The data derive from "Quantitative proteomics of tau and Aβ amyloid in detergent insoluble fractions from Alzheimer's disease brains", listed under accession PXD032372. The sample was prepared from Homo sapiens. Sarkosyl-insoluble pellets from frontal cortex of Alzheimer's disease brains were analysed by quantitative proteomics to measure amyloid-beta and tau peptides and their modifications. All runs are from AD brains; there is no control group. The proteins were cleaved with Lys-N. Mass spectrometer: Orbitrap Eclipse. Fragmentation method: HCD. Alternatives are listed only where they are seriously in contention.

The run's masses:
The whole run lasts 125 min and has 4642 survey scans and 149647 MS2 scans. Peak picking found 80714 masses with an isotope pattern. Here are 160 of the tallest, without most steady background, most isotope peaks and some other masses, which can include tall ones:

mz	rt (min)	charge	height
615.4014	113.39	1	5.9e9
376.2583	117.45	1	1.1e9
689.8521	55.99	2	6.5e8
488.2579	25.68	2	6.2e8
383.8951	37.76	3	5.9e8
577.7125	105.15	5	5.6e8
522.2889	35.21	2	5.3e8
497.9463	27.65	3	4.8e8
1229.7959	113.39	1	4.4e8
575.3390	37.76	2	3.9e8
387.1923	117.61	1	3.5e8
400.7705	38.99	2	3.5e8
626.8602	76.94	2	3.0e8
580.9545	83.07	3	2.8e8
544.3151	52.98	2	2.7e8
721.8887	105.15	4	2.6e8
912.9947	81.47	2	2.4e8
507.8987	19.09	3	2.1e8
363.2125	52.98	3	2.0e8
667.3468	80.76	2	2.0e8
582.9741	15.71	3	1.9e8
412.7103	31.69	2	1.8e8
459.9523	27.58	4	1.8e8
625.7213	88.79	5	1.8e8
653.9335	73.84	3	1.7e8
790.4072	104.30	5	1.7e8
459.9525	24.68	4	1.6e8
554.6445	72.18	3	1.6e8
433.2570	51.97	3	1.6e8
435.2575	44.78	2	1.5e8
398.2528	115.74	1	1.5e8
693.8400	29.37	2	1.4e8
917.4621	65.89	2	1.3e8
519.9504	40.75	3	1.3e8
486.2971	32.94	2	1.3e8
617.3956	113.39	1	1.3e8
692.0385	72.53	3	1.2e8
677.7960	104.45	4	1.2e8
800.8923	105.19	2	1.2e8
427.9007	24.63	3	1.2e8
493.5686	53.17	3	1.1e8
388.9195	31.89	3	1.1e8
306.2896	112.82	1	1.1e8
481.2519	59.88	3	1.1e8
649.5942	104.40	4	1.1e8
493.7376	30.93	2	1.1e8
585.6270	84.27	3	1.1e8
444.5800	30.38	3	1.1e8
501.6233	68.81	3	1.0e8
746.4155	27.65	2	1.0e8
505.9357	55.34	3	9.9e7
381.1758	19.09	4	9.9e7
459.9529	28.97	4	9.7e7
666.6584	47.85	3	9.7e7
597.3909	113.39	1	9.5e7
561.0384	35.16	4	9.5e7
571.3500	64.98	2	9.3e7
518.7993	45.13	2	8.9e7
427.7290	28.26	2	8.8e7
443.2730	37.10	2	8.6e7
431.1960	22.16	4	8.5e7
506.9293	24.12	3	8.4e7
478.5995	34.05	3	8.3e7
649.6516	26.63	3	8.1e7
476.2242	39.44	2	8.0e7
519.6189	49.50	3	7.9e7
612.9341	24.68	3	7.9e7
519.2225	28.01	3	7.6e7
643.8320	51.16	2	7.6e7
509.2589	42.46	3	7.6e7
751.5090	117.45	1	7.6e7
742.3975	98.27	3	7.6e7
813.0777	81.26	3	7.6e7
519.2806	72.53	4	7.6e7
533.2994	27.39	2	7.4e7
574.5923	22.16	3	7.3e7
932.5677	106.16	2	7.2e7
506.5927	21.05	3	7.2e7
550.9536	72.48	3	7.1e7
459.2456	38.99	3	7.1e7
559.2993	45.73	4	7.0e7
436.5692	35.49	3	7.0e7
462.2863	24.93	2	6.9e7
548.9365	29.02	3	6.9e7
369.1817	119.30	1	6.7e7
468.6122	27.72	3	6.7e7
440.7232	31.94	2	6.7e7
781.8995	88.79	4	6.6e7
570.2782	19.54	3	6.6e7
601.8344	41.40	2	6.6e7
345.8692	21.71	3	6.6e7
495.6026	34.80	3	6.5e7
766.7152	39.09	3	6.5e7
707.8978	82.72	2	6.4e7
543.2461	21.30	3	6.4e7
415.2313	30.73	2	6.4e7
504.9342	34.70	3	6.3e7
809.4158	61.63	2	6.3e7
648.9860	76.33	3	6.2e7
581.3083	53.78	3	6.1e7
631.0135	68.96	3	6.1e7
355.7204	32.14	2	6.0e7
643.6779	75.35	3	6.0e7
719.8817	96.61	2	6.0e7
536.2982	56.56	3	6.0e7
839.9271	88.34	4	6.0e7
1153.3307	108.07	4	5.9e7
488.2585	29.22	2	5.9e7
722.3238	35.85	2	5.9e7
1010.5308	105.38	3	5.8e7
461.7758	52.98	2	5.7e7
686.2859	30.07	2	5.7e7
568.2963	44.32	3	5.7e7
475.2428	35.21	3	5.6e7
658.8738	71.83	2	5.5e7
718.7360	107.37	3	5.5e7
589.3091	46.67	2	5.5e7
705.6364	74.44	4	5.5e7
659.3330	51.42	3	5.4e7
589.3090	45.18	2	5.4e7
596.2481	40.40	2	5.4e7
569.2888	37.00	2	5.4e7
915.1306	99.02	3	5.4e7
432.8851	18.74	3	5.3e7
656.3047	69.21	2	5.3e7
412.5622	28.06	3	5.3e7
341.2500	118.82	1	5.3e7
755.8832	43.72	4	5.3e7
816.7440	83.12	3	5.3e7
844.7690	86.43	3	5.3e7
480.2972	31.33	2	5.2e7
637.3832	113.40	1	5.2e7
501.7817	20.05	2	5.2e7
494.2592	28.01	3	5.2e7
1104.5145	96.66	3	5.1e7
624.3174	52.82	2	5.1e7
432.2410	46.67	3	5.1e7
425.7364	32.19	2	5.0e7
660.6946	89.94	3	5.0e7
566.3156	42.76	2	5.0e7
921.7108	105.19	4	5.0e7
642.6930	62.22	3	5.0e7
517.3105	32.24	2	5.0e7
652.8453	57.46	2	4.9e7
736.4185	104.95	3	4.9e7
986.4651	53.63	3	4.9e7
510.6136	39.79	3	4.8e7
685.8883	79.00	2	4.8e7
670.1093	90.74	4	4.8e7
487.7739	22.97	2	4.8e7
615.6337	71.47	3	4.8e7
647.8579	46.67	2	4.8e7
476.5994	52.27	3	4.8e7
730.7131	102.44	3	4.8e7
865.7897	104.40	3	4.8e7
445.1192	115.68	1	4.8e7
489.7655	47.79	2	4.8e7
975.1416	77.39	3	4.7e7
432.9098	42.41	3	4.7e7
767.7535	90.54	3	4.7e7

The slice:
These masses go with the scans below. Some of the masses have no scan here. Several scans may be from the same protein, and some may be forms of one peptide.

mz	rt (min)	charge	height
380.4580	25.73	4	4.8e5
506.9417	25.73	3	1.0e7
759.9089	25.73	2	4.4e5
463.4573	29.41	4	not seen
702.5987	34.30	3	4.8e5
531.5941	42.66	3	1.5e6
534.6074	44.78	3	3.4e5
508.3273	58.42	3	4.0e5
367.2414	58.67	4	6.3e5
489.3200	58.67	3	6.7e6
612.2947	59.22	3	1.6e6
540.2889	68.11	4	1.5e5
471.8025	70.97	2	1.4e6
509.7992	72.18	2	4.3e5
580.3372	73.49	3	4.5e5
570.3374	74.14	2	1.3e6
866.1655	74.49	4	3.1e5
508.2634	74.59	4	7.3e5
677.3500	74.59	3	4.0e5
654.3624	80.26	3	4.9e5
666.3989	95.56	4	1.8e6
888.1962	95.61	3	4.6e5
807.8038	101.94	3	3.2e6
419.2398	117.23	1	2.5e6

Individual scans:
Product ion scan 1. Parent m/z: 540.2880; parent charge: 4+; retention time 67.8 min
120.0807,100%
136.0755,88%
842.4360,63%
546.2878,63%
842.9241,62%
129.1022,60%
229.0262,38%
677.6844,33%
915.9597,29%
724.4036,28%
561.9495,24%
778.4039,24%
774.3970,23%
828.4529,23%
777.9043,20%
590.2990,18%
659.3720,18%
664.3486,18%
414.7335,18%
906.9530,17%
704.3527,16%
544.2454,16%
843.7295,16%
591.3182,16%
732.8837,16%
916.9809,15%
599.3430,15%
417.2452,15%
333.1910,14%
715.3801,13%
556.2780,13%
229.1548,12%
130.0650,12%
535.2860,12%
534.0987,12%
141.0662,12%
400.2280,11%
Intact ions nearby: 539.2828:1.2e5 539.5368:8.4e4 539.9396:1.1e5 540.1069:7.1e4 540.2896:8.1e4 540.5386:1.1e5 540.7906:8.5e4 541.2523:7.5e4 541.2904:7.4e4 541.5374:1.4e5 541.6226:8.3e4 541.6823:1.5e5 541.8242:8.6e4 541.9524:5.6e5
Assignment: KKSGGRTEHPFTVEEFVLP
Assignment confidence: 0.90
Other candidates: none
From: Alpha-2-macroglobulin (A2M, P01023)
Peaks accounted for: 120.08 (F immonium) | 129.10 (b2^2) | 229.15 (y2) | 561.95 (b15^3) | 777.90 (b14^2) | 778.40 (b14^2 isotope) | 906.95 (b16-H2O^2) | 915.96 (b16^2)
Further peaks fit a co-eluting peptide: KKAEAAASALADADADLEERL (4+, m/z 540.28): 417.25 (y3) | 546.29 (y4) | 659.37 (y5) | 774.40 (y6) | 828.45 (b9)

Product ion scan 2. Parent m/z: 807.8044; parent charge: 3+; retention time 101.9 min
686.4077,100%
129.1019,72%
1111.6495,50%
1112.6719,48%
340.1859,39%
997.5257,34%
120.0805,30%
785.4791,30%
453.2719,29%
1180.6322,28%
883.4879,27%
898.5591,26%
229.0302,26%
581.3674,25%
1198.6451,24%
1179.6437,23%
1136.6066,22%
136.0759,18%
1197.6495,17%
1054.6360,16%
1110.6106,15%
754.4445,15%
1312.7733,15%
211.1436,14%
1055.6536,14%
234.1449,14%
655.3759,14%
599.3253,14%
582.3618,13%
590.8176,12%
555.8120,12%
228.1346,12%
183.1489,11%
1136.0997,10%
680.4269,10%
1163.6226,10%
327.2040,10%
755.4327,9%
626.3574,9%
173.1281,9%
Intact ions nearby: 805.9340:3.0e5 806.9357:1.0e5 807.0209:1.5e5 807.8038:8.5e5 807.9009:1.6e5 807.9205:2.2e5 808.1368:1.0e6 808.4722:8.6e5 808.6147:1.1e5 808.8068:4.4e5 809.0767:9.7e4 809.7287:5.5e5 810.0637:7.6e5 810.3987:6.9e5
Assignment: KPSTLQVENISIGGVLVPLELKS
Assignment confidence: 0.99
Other candidates: none
From: CB1 cannabinoid receptor-interacting protein 1 (CNRIP1, Q96F85)
Peaks accounted for: 183.15 (internal-PL-CO) | 211.14 (internal-PL) | 228.13 (internal-QV) | 234.14 (y2) | 327.20 (internal-IGGV) | 340.19 (internal-PLE) | 453.27 (internal-PLEL) | 555.81 (b10^2) | 581.37 (internal-PLELK) | 590.82 (b11-NH3^2) | 599.33 (b11^2) | 655.38 (b6) | 686.41 (y6) | 754.44 (b7) | 785.48 (y7) | 883.49 (b8) | 898.56 (y8) | 997.53 (b9) | 1110.61 (b10) | 1179.64 (b11-H2O) | 1180.63 (b11-NH3) | 1197.65 (b11) | 1198.65 (b11 isotope)

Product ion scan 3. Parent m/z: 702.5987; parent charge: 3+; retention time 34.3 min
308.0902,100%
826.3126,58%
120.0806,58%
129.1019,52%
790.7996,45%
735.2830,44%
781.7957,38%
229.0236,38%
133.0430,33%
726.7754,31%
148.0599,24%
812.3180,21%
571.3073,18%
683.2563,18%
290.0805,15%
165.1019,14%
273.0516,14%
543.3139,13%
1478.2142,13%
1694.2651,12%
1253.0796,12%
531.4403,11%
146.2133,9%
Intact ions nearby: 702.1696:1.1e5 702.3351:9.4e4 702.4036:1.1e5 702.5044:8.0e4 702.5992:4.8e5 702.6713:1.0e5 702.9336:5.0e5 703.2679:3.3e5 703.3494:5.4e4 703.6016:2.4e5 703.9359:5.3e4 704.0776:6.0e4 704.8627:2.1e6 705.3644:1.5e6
Assignment: KYSDASDC[Carbamidomethyl]HGEDSQAFC[Carbamidomethyl]E
Assignment confidence: 0.90
Other candidates: none
From: Alpha-2-macroglobulin (A2M, P01023)
Peaks accounted for: 120.08 (F immonium) | 133.04 (C(cam) immonium) | 148.06 (y1) | 290.08 (y2-H2O) | 308.09 (y2) | 683.26 (b12^2) | 726.78 (b13^2) | 781.80 (b14-H2O^2) | 790.80 (b14^2) | 826.31 (b15^2)

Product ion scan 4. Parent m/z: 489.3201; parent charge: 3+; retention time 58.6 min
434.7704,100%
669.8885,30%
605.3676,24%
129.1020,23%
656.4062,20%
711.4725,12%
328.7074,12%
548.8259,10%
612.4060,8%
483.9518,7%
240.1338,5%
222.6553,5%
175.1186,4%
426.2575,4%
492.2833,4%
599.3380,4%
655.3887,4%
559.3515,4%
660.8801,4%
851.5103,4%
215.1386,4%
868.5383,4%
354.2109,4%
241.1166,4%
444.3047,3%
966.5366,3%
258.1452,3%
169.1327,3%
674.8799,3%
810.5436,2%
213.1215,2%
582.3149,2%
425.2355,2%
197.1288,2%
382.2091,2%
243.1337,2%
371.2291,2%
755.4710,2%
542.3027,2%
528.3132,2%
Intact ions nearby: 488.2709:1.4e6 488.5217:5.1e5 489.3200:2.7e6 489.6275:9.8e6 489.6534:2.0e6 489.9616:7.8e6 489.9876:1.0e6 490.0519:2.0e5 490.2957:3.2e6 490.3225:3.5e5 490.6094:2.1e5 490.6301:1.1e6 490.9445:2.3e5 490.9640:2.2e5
Assignment: KLGLSLVVPGGGIKK
Assignment confidence: 0.90
Other candidates: none
From: Gamma-soluble NSF attachment protein (NAPG, Q99747)
Peaks accounted for: 129.10 (y1-H2O) | 328.71 (y7^2) | 559.35 (y6) | 612.41 (b6) | 656.41 (y7) | 711.47 (b7) | 755.47 (y8) | 810.54 (b8)
Further peaks fit a co-eluting peptide: KEIIDPVLDRIR (3+, m/z 489.63): 175.12 (y1) | 258.15 (b2) | 371.23 (b3) | 444.30 (y3) | 599.34 (b5) | 868.54 (y7)

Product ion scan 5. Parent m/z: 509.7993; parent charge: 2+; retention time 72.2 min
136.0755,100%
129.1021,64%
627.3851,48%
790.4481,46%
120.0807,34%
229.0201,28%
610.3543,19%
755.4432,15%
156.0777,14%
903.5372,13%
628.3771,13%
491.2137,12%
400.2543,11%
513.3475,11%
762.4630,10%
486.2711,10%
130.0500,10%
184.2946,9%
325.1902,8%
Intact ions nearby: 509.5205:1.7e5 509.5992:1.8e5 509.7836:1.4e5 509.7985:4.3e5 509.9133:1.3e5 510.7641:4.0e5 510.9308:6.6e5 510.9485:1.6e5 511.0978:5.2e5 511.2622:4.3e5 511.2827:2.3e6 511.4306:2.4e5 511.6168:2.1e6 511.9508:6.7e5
Assignment: KATVLNYLP
Assignment confidence: 0.99
Other candidates: none
From: Alpha-2-macroglobulin (A2M, P01023) (or a close relative)
Peaks accounted for: 136.08 (Y immonium) | 400.25 (b4) | 513.35 (b5) | 610.35 (b6-NH3) | 627.39 (b6) | 790.45 (b7) | 903.54 (b8)

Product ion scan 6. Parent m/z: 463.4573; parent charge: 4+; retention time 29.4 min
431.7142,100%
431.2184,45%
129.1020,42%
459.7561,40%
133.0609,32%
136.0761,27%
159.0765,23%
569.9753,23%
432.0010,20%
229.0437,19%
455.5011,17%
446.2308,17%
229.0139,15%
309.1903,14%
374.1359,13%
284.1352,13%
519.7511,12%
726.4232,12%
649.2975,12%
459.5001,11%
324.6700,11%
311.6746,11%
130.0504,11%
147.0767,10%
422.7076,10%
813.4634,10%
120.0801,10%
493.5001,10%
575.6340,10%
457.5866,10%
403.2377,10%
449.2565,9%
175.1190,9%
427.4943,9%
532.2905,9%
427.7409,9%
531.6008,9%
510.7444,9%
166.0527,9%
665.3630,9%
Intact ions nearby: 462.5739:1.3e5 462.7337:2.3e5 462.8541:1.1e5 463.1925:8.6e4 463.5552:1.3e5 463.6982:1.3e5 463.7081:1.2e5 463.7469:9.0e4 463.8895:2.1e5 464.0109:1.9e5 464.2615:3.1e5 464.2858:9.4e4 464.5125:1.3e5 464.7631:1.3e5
Assignment: none found

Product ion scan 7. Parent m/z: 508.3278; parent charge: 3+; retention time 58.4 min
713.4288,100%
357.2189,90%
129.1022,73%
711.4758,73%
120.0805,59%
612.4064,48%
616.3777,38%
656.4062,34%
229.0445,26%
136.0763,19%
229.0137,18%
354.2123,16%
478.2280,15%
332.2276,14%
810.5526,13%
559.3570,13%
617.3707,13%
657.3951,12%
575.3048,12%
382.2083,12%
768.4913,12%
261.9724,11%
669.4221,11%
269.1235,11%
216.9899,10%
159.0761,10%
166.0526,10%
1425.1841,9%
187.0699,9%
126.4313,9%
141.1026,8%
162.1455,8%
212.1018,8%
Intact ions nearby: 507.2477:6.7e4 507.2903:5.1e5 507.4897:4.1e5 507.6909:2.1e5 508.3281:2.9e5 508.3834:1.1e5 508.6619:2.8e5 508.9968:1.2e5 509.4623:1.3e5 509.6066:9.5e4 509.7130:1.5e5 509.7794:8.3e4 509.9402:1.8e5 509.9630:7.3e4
Assignment: KLGLSLVVPGGGIK[Carbamidomethyl]K
Assignment confidence: 0.30
Other candidates: KLGLSLVVPGGGIKK[Carbamidomethyl], probability 0.10
Positional isomers that this scan does not fully resolve.
From: Gamma-soluble NSF attachment protein (NAPG, Q99747), if the peptide is right
Peaks accounted for (first sequence): 129.10 (y1-H2O) | 141.10 (b3-H2O^2) | 212.10 (internal-PGG) | 269.12 (internal-PGGG) | 332.23 (y2) | 357.22 (y7^2) | 382.21 (internal-PGGGI) | 559.36 (y5) | 612.41 (b6) | 616.38 (y6) | 711.48 (b7) | 713.43 (y7) | 810.55 (b8)

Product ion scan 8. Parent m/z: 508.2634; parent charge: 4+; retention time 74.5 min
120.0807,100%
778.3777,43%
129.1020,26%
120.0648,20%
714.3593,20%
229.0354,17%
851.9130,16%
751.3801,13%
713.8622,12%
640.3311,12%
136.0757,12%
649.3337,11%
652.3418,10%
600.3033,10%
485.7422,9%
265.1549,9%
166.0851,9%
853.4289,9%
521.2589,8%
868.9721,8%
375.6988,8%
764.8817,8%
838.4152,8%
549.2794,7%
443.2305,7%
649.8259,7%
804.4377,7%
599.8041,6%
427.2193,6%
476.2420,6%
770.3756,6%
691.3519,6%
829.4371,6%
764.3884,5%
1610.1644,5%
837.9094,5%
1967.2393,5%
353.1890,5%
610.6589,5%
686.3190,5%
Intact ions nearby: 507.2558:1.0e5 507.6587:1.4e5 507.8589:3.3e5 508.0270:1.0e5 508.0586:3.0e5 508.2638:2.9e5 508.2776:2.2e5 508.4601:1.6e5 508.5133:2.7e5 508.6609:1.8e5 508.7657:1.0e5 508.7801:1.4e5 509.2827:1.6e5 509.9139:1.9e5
Assignment: KSGGRTEHPFTVEEFVLP
Assignment confidence: 0.90
Other candidates: none
From: Alpha-2-macroglobulin (A2M, P01023)
Peaks accounted for: 120.08 (F immonium) | 427.22 (b8^2) | 476.24 (b13^3) | 549.28 (b10^2) | 599.80 (b11^2) | 640.33 (b12-H2O^2) | 649.33 (b12^2) | 713.86 (b13^2) | 714.36 (b13^2 isotope) | 778.38 (b14^2) | 851.91 (b15^2) | 853.43 (b8)

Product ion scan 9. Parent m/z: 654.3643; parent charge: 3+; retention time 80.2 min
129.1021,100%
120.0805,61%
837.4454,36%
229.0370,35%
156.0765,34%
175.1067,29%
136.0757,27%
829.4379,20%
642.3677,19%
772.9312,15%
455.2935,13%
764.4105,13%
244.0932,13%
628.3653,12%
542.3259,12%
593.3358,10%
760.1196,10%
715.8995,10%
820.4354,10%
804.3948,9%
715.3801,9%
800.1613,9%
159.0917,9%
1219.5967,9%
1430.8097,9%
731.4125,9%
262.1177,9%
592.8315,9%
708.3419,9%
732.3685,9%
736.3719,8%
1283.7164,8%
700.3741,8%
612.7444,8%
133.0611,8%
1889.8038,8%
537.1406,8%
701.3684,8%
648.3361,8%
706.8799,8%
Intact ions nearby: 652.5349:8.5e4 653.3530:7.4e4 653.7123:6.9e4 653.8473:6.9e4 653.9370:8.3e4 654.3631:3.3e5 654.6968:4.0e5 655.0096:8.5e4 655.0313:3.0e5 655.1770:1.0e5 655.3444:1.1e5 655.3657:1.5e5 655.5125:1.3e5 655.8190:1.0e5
Assignment: KNVLSLTNKGEVFNELVG
Assignment confidence: 0.90
Other candidates: none
From: Integrin beta-1 (ITGB1, P05556)
Peaks accounted for: 120.08 (F immonium) | 175.11 (y2) | 455.29 (b4) | 542.33 (b5) | 592.83 (b11^2) | 593.34 (b11^2 isotope) | 642.37 (b12^2) | 701.37 (y13-H2O^2) | 715.90 (b13^2) | 764.41 (b14-NH3^2) | 772.93 (b14^2) | 837.45 (b15^2) | 1283.72 (b12) | 1430.81 (b13)

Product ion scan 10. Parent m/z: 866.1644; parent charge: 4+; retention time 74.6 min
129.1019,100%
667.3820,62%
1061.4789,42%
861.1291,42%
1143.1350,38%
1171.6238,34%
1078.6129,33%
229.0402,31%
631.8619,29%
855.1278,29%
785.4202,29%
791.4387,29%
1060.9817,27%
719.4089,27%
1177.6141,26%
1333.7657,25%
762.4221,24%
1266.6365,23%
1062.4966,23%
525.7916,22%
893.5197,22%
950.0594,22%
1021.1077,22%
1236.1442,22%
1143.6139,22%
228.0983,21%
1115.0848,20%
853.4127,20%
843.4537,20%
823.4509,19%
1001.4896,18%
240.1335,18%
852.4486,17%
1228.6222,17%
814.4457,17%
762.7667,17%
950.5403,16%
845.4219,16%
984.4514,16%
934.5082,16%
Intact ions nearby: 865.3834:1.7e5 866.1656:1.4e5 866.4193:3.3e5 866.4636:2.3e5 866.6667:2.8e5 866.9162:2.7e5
Assignment: KMVGRVGDSPC[Carbamidomethyl]LGAGGYADNDIGAVSTTGHGESIL
Assignment confidence: 0.60
Other candidates: none
From: Isoaspartyl peptidase/L-asparaginase (ASRGL1, Q7L266), if the peptide is right
Peaks accounted for: 843.45 (b8) | 853.41 (b17^2) | 1001.49 (y10) | 1060.98 (b21^2) | 1061.48 (b21^2 isotope) | 1228.62 (y13)

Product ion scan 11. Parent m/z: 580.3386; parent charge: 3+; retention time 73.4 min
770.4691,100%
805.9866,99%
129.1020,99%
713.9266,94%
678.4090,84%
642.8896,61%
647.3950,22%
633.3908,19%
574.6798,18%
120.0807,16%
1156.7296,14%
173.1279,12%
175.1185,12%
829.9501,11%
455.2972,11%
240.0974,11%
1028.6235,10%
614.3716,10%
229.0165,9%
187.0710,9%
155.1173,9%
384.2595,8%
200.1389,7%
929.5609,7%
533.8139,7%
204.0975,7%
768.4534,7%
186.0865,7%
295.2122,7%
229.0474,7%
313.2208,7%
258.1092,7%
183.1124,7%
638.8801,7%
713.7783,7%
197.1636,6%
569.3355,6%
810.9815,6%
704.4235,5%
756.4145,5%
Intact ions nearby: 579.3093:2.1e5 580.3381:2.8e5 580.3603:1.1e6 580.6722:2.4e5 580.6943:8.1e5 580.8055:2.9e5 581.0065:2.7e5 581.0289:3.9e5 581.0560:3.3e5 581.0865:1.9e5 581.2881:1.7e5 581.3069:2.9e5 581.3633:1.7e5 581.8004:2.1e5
Assignment: KVNLARLTLFHIEQG
Assignment confidence: 0.90
Other candidates: none
From: Isoaspartyl peptidase/L-asparaginase (ASRGL1, Q7L266)
Peaks accounted for: 120.08 (F immonium) | 186.09 (y2-H2O) | 187.07 (y2-NH3) | 204.10 (y2) | 455.30 (b4) | 638.88 (b11-NH3^2) | 647.40 (b11^2) | 756.41 (y13^2) | 768.45 (b13^2) | 1156.73 (b10)

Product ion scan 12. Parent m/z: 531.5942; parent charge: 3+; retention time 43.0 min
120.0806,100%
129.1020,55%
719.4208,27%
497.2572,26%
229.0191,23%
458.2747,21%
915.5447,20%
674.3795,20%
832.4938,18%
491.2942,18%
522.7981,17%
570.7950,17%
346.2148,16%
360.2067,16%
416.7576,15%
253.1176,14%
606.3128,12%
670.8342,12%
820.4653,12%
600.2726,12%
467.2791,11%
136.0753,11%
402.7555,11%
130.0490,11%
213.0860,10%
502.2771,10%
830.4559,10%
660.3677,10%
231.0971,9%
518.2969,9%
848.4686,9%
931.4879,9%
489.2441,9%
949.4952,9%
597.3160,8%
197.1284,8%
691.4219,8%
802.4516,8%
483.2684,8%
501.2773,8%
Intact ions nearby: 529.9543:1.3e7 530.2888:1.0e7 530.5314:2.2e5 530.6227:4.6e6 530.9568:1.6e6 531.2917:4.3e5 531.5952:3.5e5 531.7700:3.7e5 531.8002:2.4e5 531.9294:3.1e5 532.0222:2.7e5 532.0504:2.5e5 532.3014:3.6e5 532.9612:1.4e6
Assignment: KKHPDSSVNFAEFS
Assignment confidence: 0.90
Other candidates: none
From: High mobility group protein B2 (HMGB2, P26583)
Peaks accounted for: 120.08 (F immonium) | 129.10 (b2^2) | 253.12 (y2) | 497.26 (b9^2) | 570.80 (b10^2) | 597.32 (b11-H2O^2) | 600.27 (y5) | 606.31 (b11^2) | 670.83 (b12^2)

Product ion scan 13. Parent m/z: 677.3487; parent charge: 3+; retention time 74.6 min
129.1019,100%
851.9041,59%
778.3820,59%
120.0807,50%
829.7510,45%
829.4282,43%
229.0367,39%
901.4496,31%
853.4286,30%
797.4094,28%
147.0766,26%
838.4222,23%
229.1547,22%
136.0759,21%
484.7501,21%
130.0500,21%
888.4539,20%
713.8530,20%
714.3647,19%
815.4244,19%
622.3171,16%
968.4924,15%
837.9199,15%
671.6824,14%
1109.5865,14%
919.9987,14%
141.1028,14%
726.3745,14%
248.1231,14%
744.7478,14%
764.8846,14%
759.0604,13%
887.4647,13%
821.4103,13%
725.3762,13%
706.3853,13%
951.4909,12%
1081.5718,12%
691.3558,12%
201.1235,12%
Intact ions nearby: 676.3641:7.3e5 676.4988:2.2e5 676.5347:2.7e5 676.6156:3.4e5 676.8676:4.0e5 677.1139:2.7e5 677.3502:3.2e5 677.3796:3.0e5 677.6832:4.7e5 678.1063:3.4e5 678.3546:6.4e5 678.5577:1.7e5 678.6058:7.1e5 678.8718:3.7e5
The same neutral mass as scan 8, in a different charge state and at about the same time. Shared peaks include that scan's b8, b13^2, b14^2 and b15^2.
Assignment: KSGGRTEHPFTVEEFVLP
Assignment confidence: 0.90
Other candidates: none
From: Alpha-2-macroglobulin (A2M, P01023)
Peaks accounted for: 120.08 (F immonium) | 229.15 (y2) | 671.68 (precursor-NH3^3) | 713.85 (b13^2) | 778.38 (b14^2) | 851.90 (b15^2) | 853.43 (b8) | 901.45 (b16^2) | 951.49 (y17^2)

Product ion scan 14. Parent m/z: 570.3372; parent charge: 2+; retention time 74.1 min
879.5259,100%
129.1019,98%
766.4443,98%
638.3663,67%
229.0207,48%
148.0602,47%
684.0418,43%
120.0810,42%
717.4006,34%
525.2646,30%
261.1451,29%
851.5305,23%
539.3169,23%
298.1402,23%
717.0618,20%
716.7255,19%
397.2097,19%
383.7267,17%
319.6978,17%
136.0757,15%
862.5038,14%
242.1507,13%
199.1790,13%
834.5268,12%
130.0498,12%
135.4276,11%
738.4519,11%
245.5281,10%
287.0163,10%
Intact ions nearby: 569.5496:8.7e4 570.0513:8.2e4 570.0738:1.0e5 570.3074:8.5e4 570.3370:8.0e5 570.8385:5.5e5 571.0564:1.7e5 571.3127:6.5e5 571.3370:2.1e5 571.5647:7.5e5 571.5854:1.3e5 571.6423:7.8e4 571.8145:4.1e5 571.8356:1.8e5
Assignment: KLPEAVQLIE
Assignment confidence: 0.99
Other candidates: none
From: Gamma-soluble NSF attachment protein (NAPG, Q99747)
Peaks accounted for: 130.05 (y1-H2O) | 148.06 (y1) | 261.15 (y2) | 298.14 (internal-PEA) | 319.70 (b6^2) | 383.73 (b7^2) | 397.21 (internal-PEAV) | 525.26 (internal-PEAVQ) | 539.32 (b5) | 738.45 (a7) | 766.44 (b7) | 851.53 (a8) | 862.50 (b8-NH3) | 879.53 (b8)

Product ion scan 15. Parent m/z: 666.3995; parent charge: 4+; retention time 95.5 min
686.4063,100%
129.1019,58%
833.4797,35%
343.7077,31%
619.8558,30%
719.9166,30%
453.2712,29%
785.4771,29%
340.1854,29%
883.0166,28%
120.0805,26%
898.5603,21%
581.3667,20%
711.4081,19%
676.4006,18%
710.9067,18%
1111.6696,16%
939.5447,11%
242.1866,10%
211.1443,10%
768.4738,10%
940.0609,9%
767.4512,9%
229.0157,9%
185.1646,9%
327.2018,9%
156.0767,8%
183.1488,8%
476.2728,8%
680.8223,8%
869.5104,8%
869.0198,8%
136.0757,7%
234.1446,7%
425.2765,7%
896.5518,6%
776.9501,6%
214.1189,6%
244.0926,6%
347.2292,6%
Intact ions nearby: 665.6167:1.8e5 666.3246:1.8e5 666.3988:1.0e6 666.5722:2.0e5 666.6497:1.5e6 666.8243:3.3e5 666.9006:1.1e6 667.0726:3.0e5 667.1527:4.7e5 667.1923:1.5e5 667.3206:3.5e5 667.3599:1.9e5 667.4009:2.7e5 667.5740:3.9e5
Relative to scan 2, this peptide measures about 241.18 Da heavier. The peaks in common include scan 2's y2, y6, y7 and y8. Shifted by that mass, divided by the ion's charge: scan 2's b6 to 896.55 (b8 here), b10^2 to 676.40 (b12^2 here), b11^2 to 719.92 (b13^2 here).
Assignment: KIKPSTLQVENISIGGVLVPLELKS
Assignment confidence: 0.99
Other candidates: none
From: CB1 cannabinoid receptor-interacting protein 1 (CNRIP1, Q96F85)
Peaks accounted for: 183.15 (internal-PL-CO) | 211.14 (internal-PL) | 214.12 (internal-GGV) | 234.14 (y2) | 242.19 (b2) | 244.09 (internal-EN) | 327.20 (internal-IGGV) | 340.19 (internal-PLE) | 343.71 (y6^2) | 347.23 (y3) | 453.27 (internal-PLEL) | 476.27 (y4) | 581.37 (internal-PLELK) | 619.86 (b11^2) | 676.40 (b12^2) | 686.41 (y6) | 710.91 (b13-H2O^2) | 711.41 (b13-NH3^2) | 719.92 (b13^2) | 785.48 (y7) | 833.48 (b16^2) | 883.02 (b17^2) | 896.55 (b8) | 898.56 (y8) | 1111.67 (y11)

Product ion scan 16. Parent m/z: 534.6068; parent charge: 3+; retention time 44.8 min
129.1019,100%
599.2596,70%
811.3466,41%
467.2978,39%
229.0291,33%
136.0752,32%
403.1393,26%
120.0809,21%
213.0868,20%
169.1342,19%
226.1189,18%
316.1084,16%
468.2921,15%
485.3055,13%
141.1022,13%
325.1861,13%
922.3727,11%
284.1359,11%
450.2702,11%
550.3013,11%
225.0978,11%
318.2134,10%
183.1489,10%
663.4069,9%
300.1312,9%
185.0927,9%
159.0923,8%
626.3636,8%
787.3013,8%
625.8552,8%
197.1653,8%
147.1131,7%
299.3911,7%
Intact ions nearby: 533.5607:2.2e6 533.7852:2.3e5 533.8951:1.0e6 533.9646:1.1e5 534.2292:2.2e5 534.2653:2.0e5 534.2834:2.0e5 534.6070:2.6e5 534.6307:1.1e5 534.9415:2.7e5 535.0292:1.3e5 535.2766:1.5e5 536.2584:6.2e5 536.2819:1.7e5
Assignment: KLPQPVQPDPVSHC[Carbamidomethyl]
Assignment confidence: 0.90
Other candidates: none
From: Integrin beta-1 (ITGB1, P05556)
Peaks accounted for: 300.13 (y5^2) | 316.11 (y2) | 325.19 (internal-QPV) | 403.14 (y3) | 450.27 (b4-NH3) | 467.30 (b4) | 550.30 (internal-PQPVQ) | 599.26 (y5) | 663.41 (b6) | 811.35 (y7) | 922.37 (y8-NH3)

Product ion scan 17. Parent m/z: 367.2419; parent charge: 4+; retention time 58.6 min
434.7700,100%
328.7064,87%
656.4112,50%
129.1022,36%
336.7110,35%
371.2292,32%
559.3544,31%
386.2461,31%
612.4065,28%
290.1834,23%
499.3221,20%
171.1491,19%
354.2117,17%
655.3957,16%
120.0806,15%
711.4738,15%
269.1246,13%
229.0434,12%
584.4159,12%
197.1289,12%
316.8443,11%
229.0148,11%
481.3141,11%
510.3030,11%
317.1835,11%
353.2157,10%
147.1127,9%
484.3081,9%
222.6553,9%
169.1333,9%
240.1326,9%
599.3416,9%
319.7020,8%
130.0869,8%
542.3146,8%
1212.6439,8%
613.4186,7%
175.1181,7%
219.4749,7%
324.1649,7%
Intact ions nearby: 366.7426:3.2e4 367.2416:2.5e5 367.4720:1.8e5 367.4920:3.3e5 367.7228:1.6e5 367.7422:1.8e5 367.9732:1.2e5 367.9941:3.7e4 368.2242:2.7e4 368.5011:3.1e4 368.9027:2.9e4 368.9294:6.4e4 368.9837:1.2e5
The same neutral mass as scan 4, in a different charge state and at about the same time. Shared peaks include scan 4's b6, b7, y6, y7 and y7^2.
Assignment: KLGLSLVVPGGGIKK
Assignment confidence: 0.90
Other candidates: none
From: Gamma-soluble NSF attachment protein (NAPG, Q99747)
Peaks accounted for: 129.10 (y1-H2O) | 130.09 (y1-NH3) | 147.11 (y1) | 219.47 (y7^3) | 269.12 (internal-PGGG) | 328.71 (y7^2) | 353.22 (internal-VVPG) | 371.23 (internal-LGLS) | 481.31 (b5-H2O) | 499.32 (b5) | 510.30 (internal-PGGGIK) | 559.35 (y6) | 584.42 (a6) | 612.41 (b6) | 656.41 (y7) | 711.47 (b7)

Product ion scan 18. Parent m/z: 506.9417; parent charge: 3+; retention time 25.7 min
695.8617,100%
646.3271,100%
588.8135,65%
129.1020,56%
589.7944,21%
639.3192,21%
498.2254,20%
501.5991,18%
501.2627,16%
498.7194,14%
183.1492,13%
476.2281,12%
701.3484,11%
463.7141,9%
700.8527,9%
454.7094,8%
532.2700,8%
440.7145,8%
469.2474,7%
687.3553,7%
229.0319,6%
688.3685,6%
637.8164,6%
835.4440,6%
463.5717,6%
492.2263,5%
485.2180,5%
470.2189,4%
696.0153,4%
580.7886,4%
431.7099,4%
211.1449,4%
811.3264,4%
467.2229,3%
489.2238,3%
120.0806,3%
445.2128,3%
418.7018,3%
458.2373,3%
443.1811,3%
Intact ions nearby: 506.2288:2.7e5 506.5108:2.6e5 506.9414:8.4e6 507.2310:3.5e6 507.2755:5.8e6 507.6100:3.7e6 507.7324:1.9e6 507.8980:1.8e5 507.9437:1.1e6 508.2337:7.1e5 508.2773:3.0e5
Assignment: KVDGQRFGQNRTI
Assignment confidence: 0.90
Other candidates: none
From: CB1 cannabinoid receptor-interacting protein 1 (CNRIP1, Q96F85)
Peaks accounted for: 120.08 (F immonium) | 211.14 (b2-NH3) | 501.26 (precursor-NH3^3) | 501.60 (precursor-NH3^3 isotope) | 588.81 (y10^2) | 637.82 (y11-NH3^2) | 646.33 (y11^2) | 688.37 (y6) | 695.86 (y12^2) | 835.44 (y7)

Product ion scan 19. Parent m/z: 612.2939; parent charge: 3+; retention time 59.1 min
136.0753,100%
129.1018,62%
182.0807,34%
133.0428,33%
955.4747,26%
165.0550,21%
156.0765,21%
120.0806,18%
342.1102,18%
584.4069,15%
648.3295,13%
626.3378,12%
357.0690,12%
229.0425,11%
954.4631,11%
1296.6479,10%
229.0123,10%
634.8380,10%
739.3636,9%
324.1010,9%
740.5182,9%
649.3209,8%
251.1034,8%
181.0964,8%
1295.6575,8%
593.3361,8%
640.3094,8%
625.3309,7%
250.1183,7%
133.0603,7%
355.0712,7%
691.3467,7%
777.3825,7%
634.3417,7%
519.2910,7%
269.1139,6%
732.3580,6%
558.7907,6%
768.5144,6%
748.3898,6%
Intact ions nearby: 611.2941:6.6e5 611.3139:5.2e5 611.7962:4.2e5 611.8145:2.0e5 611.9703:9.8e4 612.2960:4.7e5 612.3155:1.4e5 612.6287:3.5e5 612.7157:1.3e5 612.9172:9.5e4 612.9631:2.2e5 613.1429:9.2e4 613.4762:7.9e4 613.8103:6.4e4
Assignment: KNIYKEIENYPTC[Carbamidomethyl]Y
Assignment confidence: 0.90
Other candidates: none
From: Gamma-soluble NSF attachment protein (NAPG, Q99747)
Peaks accounted for: 133.04 (C(cam) immonium) | 136.08 (Y immonium) | 182.08 (y1) | 324.10 (y2-H2O) | 342.11 (y2) | 519.29 (b4) | 648.33 (b10^2) | 1295.66 (b10)

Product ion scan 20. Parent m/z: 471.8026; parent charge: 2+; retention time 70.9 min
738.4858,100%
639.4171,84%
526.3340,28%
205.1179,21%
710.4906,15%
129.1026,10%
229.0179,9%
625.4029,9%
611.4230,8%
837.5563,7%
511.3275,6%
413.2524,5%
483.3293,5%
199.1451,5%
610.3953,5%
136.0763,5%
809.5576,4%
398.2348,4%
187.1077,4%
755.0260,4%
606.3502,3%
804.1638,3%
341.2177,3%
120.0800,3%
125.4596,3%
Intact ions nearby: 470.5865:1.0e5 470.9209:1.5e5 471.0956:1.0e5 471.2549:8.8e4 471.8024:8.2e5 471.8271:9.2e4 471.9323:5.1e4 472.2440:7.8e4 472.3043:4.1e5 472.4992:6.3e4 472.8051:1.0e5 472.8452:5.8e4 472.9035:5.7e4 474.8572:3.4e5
Assignment: KGLGGLIVVS
Assignment confidence: 0.99
Other candidates: none
From: Isoaspartyl peptidase/L-asparaginase (ASRGL1, Q7L266)
Peaks accounted for: 187.11 (y2-H2O) | 199.15 (internal-VV) | 205.12 (y2) | 341.22 (internal-LGGL) | 413.25 (b5) | 526.33 (b6) | 611.42 (a7) | 639.42 (b7) | 710.49 (a8) | 738.49 (b8) | 809.56 (a9) | 837.56 (b9)

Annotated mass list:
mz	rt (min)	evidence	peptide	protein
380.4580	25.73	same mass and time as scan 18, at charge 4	KVDGQRFGQNRTI	CNRIP1
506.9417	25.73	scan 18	KVDGQRFGQNRTI	CNRIP1
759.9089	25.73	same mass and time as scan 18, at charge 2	KVDGQRFGQNRTI	CNRIP1
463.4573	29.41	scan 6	no label	-
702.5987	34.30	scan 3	KYSDASDC[Carbamidomethyl]HGEDSQAFC[Carbamidomethyl]E	A2M
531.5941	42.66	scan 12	KKHPDSSVNFAEFS	HMGB2
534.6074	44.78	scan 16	KLPQPVQPDPVSHC[Carbamidomethyl]	ITGB1
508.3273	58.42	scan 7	KLGLSLVVPGGGIK[Carbamidomethyl]K (only a guess)	NAPG, if the peptide is right
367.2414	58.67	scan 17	KLGLSLVVPGGGIKK	NAPG
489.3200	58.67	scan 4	KLGLSLVVPGGGIKK	NAPG
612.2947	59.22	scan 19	KNIYKEIENYPTC[Carbamidomethyl]Y	NAPG
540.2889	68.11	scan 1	KKSGGRTEHPFTVEEFVLP	A2M
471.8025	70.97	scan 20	KGLGGLIVVS	ASRGL1
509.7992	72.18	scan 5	KATVLNYLP	A2M (or a close relative)
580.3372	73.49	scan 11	KVNLARLTLFHIEQG	ASRGL1
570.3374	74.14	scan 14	KLPEAVQLIE	NAPG
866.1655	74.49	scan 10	KMVGRVGDSPC[Carbamidomethyl]LGAGGYADNDIGAVSTTGHGESIL (uncertain)	ASRGL1, if the peptide is right
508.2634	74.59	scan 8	KSGGRTEHPFTVEEFVLP	A2M
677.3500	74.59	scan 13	KSGGRTEHPFTVEEFVLP	A2M
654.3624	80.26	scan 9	KNVLSLTNKGEVFNELVG	ITGB1
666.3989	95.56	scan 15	KIKPSTLQVENISIGGVLVPLELKS	CNRIP1
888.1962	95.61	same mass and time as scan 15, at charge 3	KIKPSTLQVENISIGGVLVPLELKS	CNRIP1
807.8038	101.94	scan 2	KPSTLQVENISIGGVLVPLELKS	CNRIP1
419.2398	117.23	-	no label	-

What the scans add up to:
- Scans 1, 3, 5, 8 and 13: 4 peptides of Alpha-2-macroglobulin (A2M, P01023). These scans cover residues 209-227, 271-288 and 811-819 of its 1474 residues. 1 of the peptides could also come from a close relative.
- Scans 2, 15 and 18: 3 peptides of CB1 cannabinoid receptor-interacting protein 1 (CNRIP1, Q96F85). These scans cover residues 26-38 and 51-75 of its 164 residues.
- Scans 4, 14, 17 and 19: 3 peptides of Gamma-soluble NSF attachment protein (NAPG, Q99747). These scans cover residues 90-99, 181-194 and 268-282 of its 312 residues. Scan 7 may belong here too.
- Scans 9 and 16: 2 peptides of Integrin beta-1 (ITGB1, P05556). These scans cover residues 220-237 and 678-691 of its 798 residues.
- Scans 11 and 20: 2 peptides of Isoaspartyl peptidase/L-asparaginase (ASRGL1, Q7L266). These scans cover residues 227-241 and 260-269 of its 308 residues. Scan 10 may belong here too.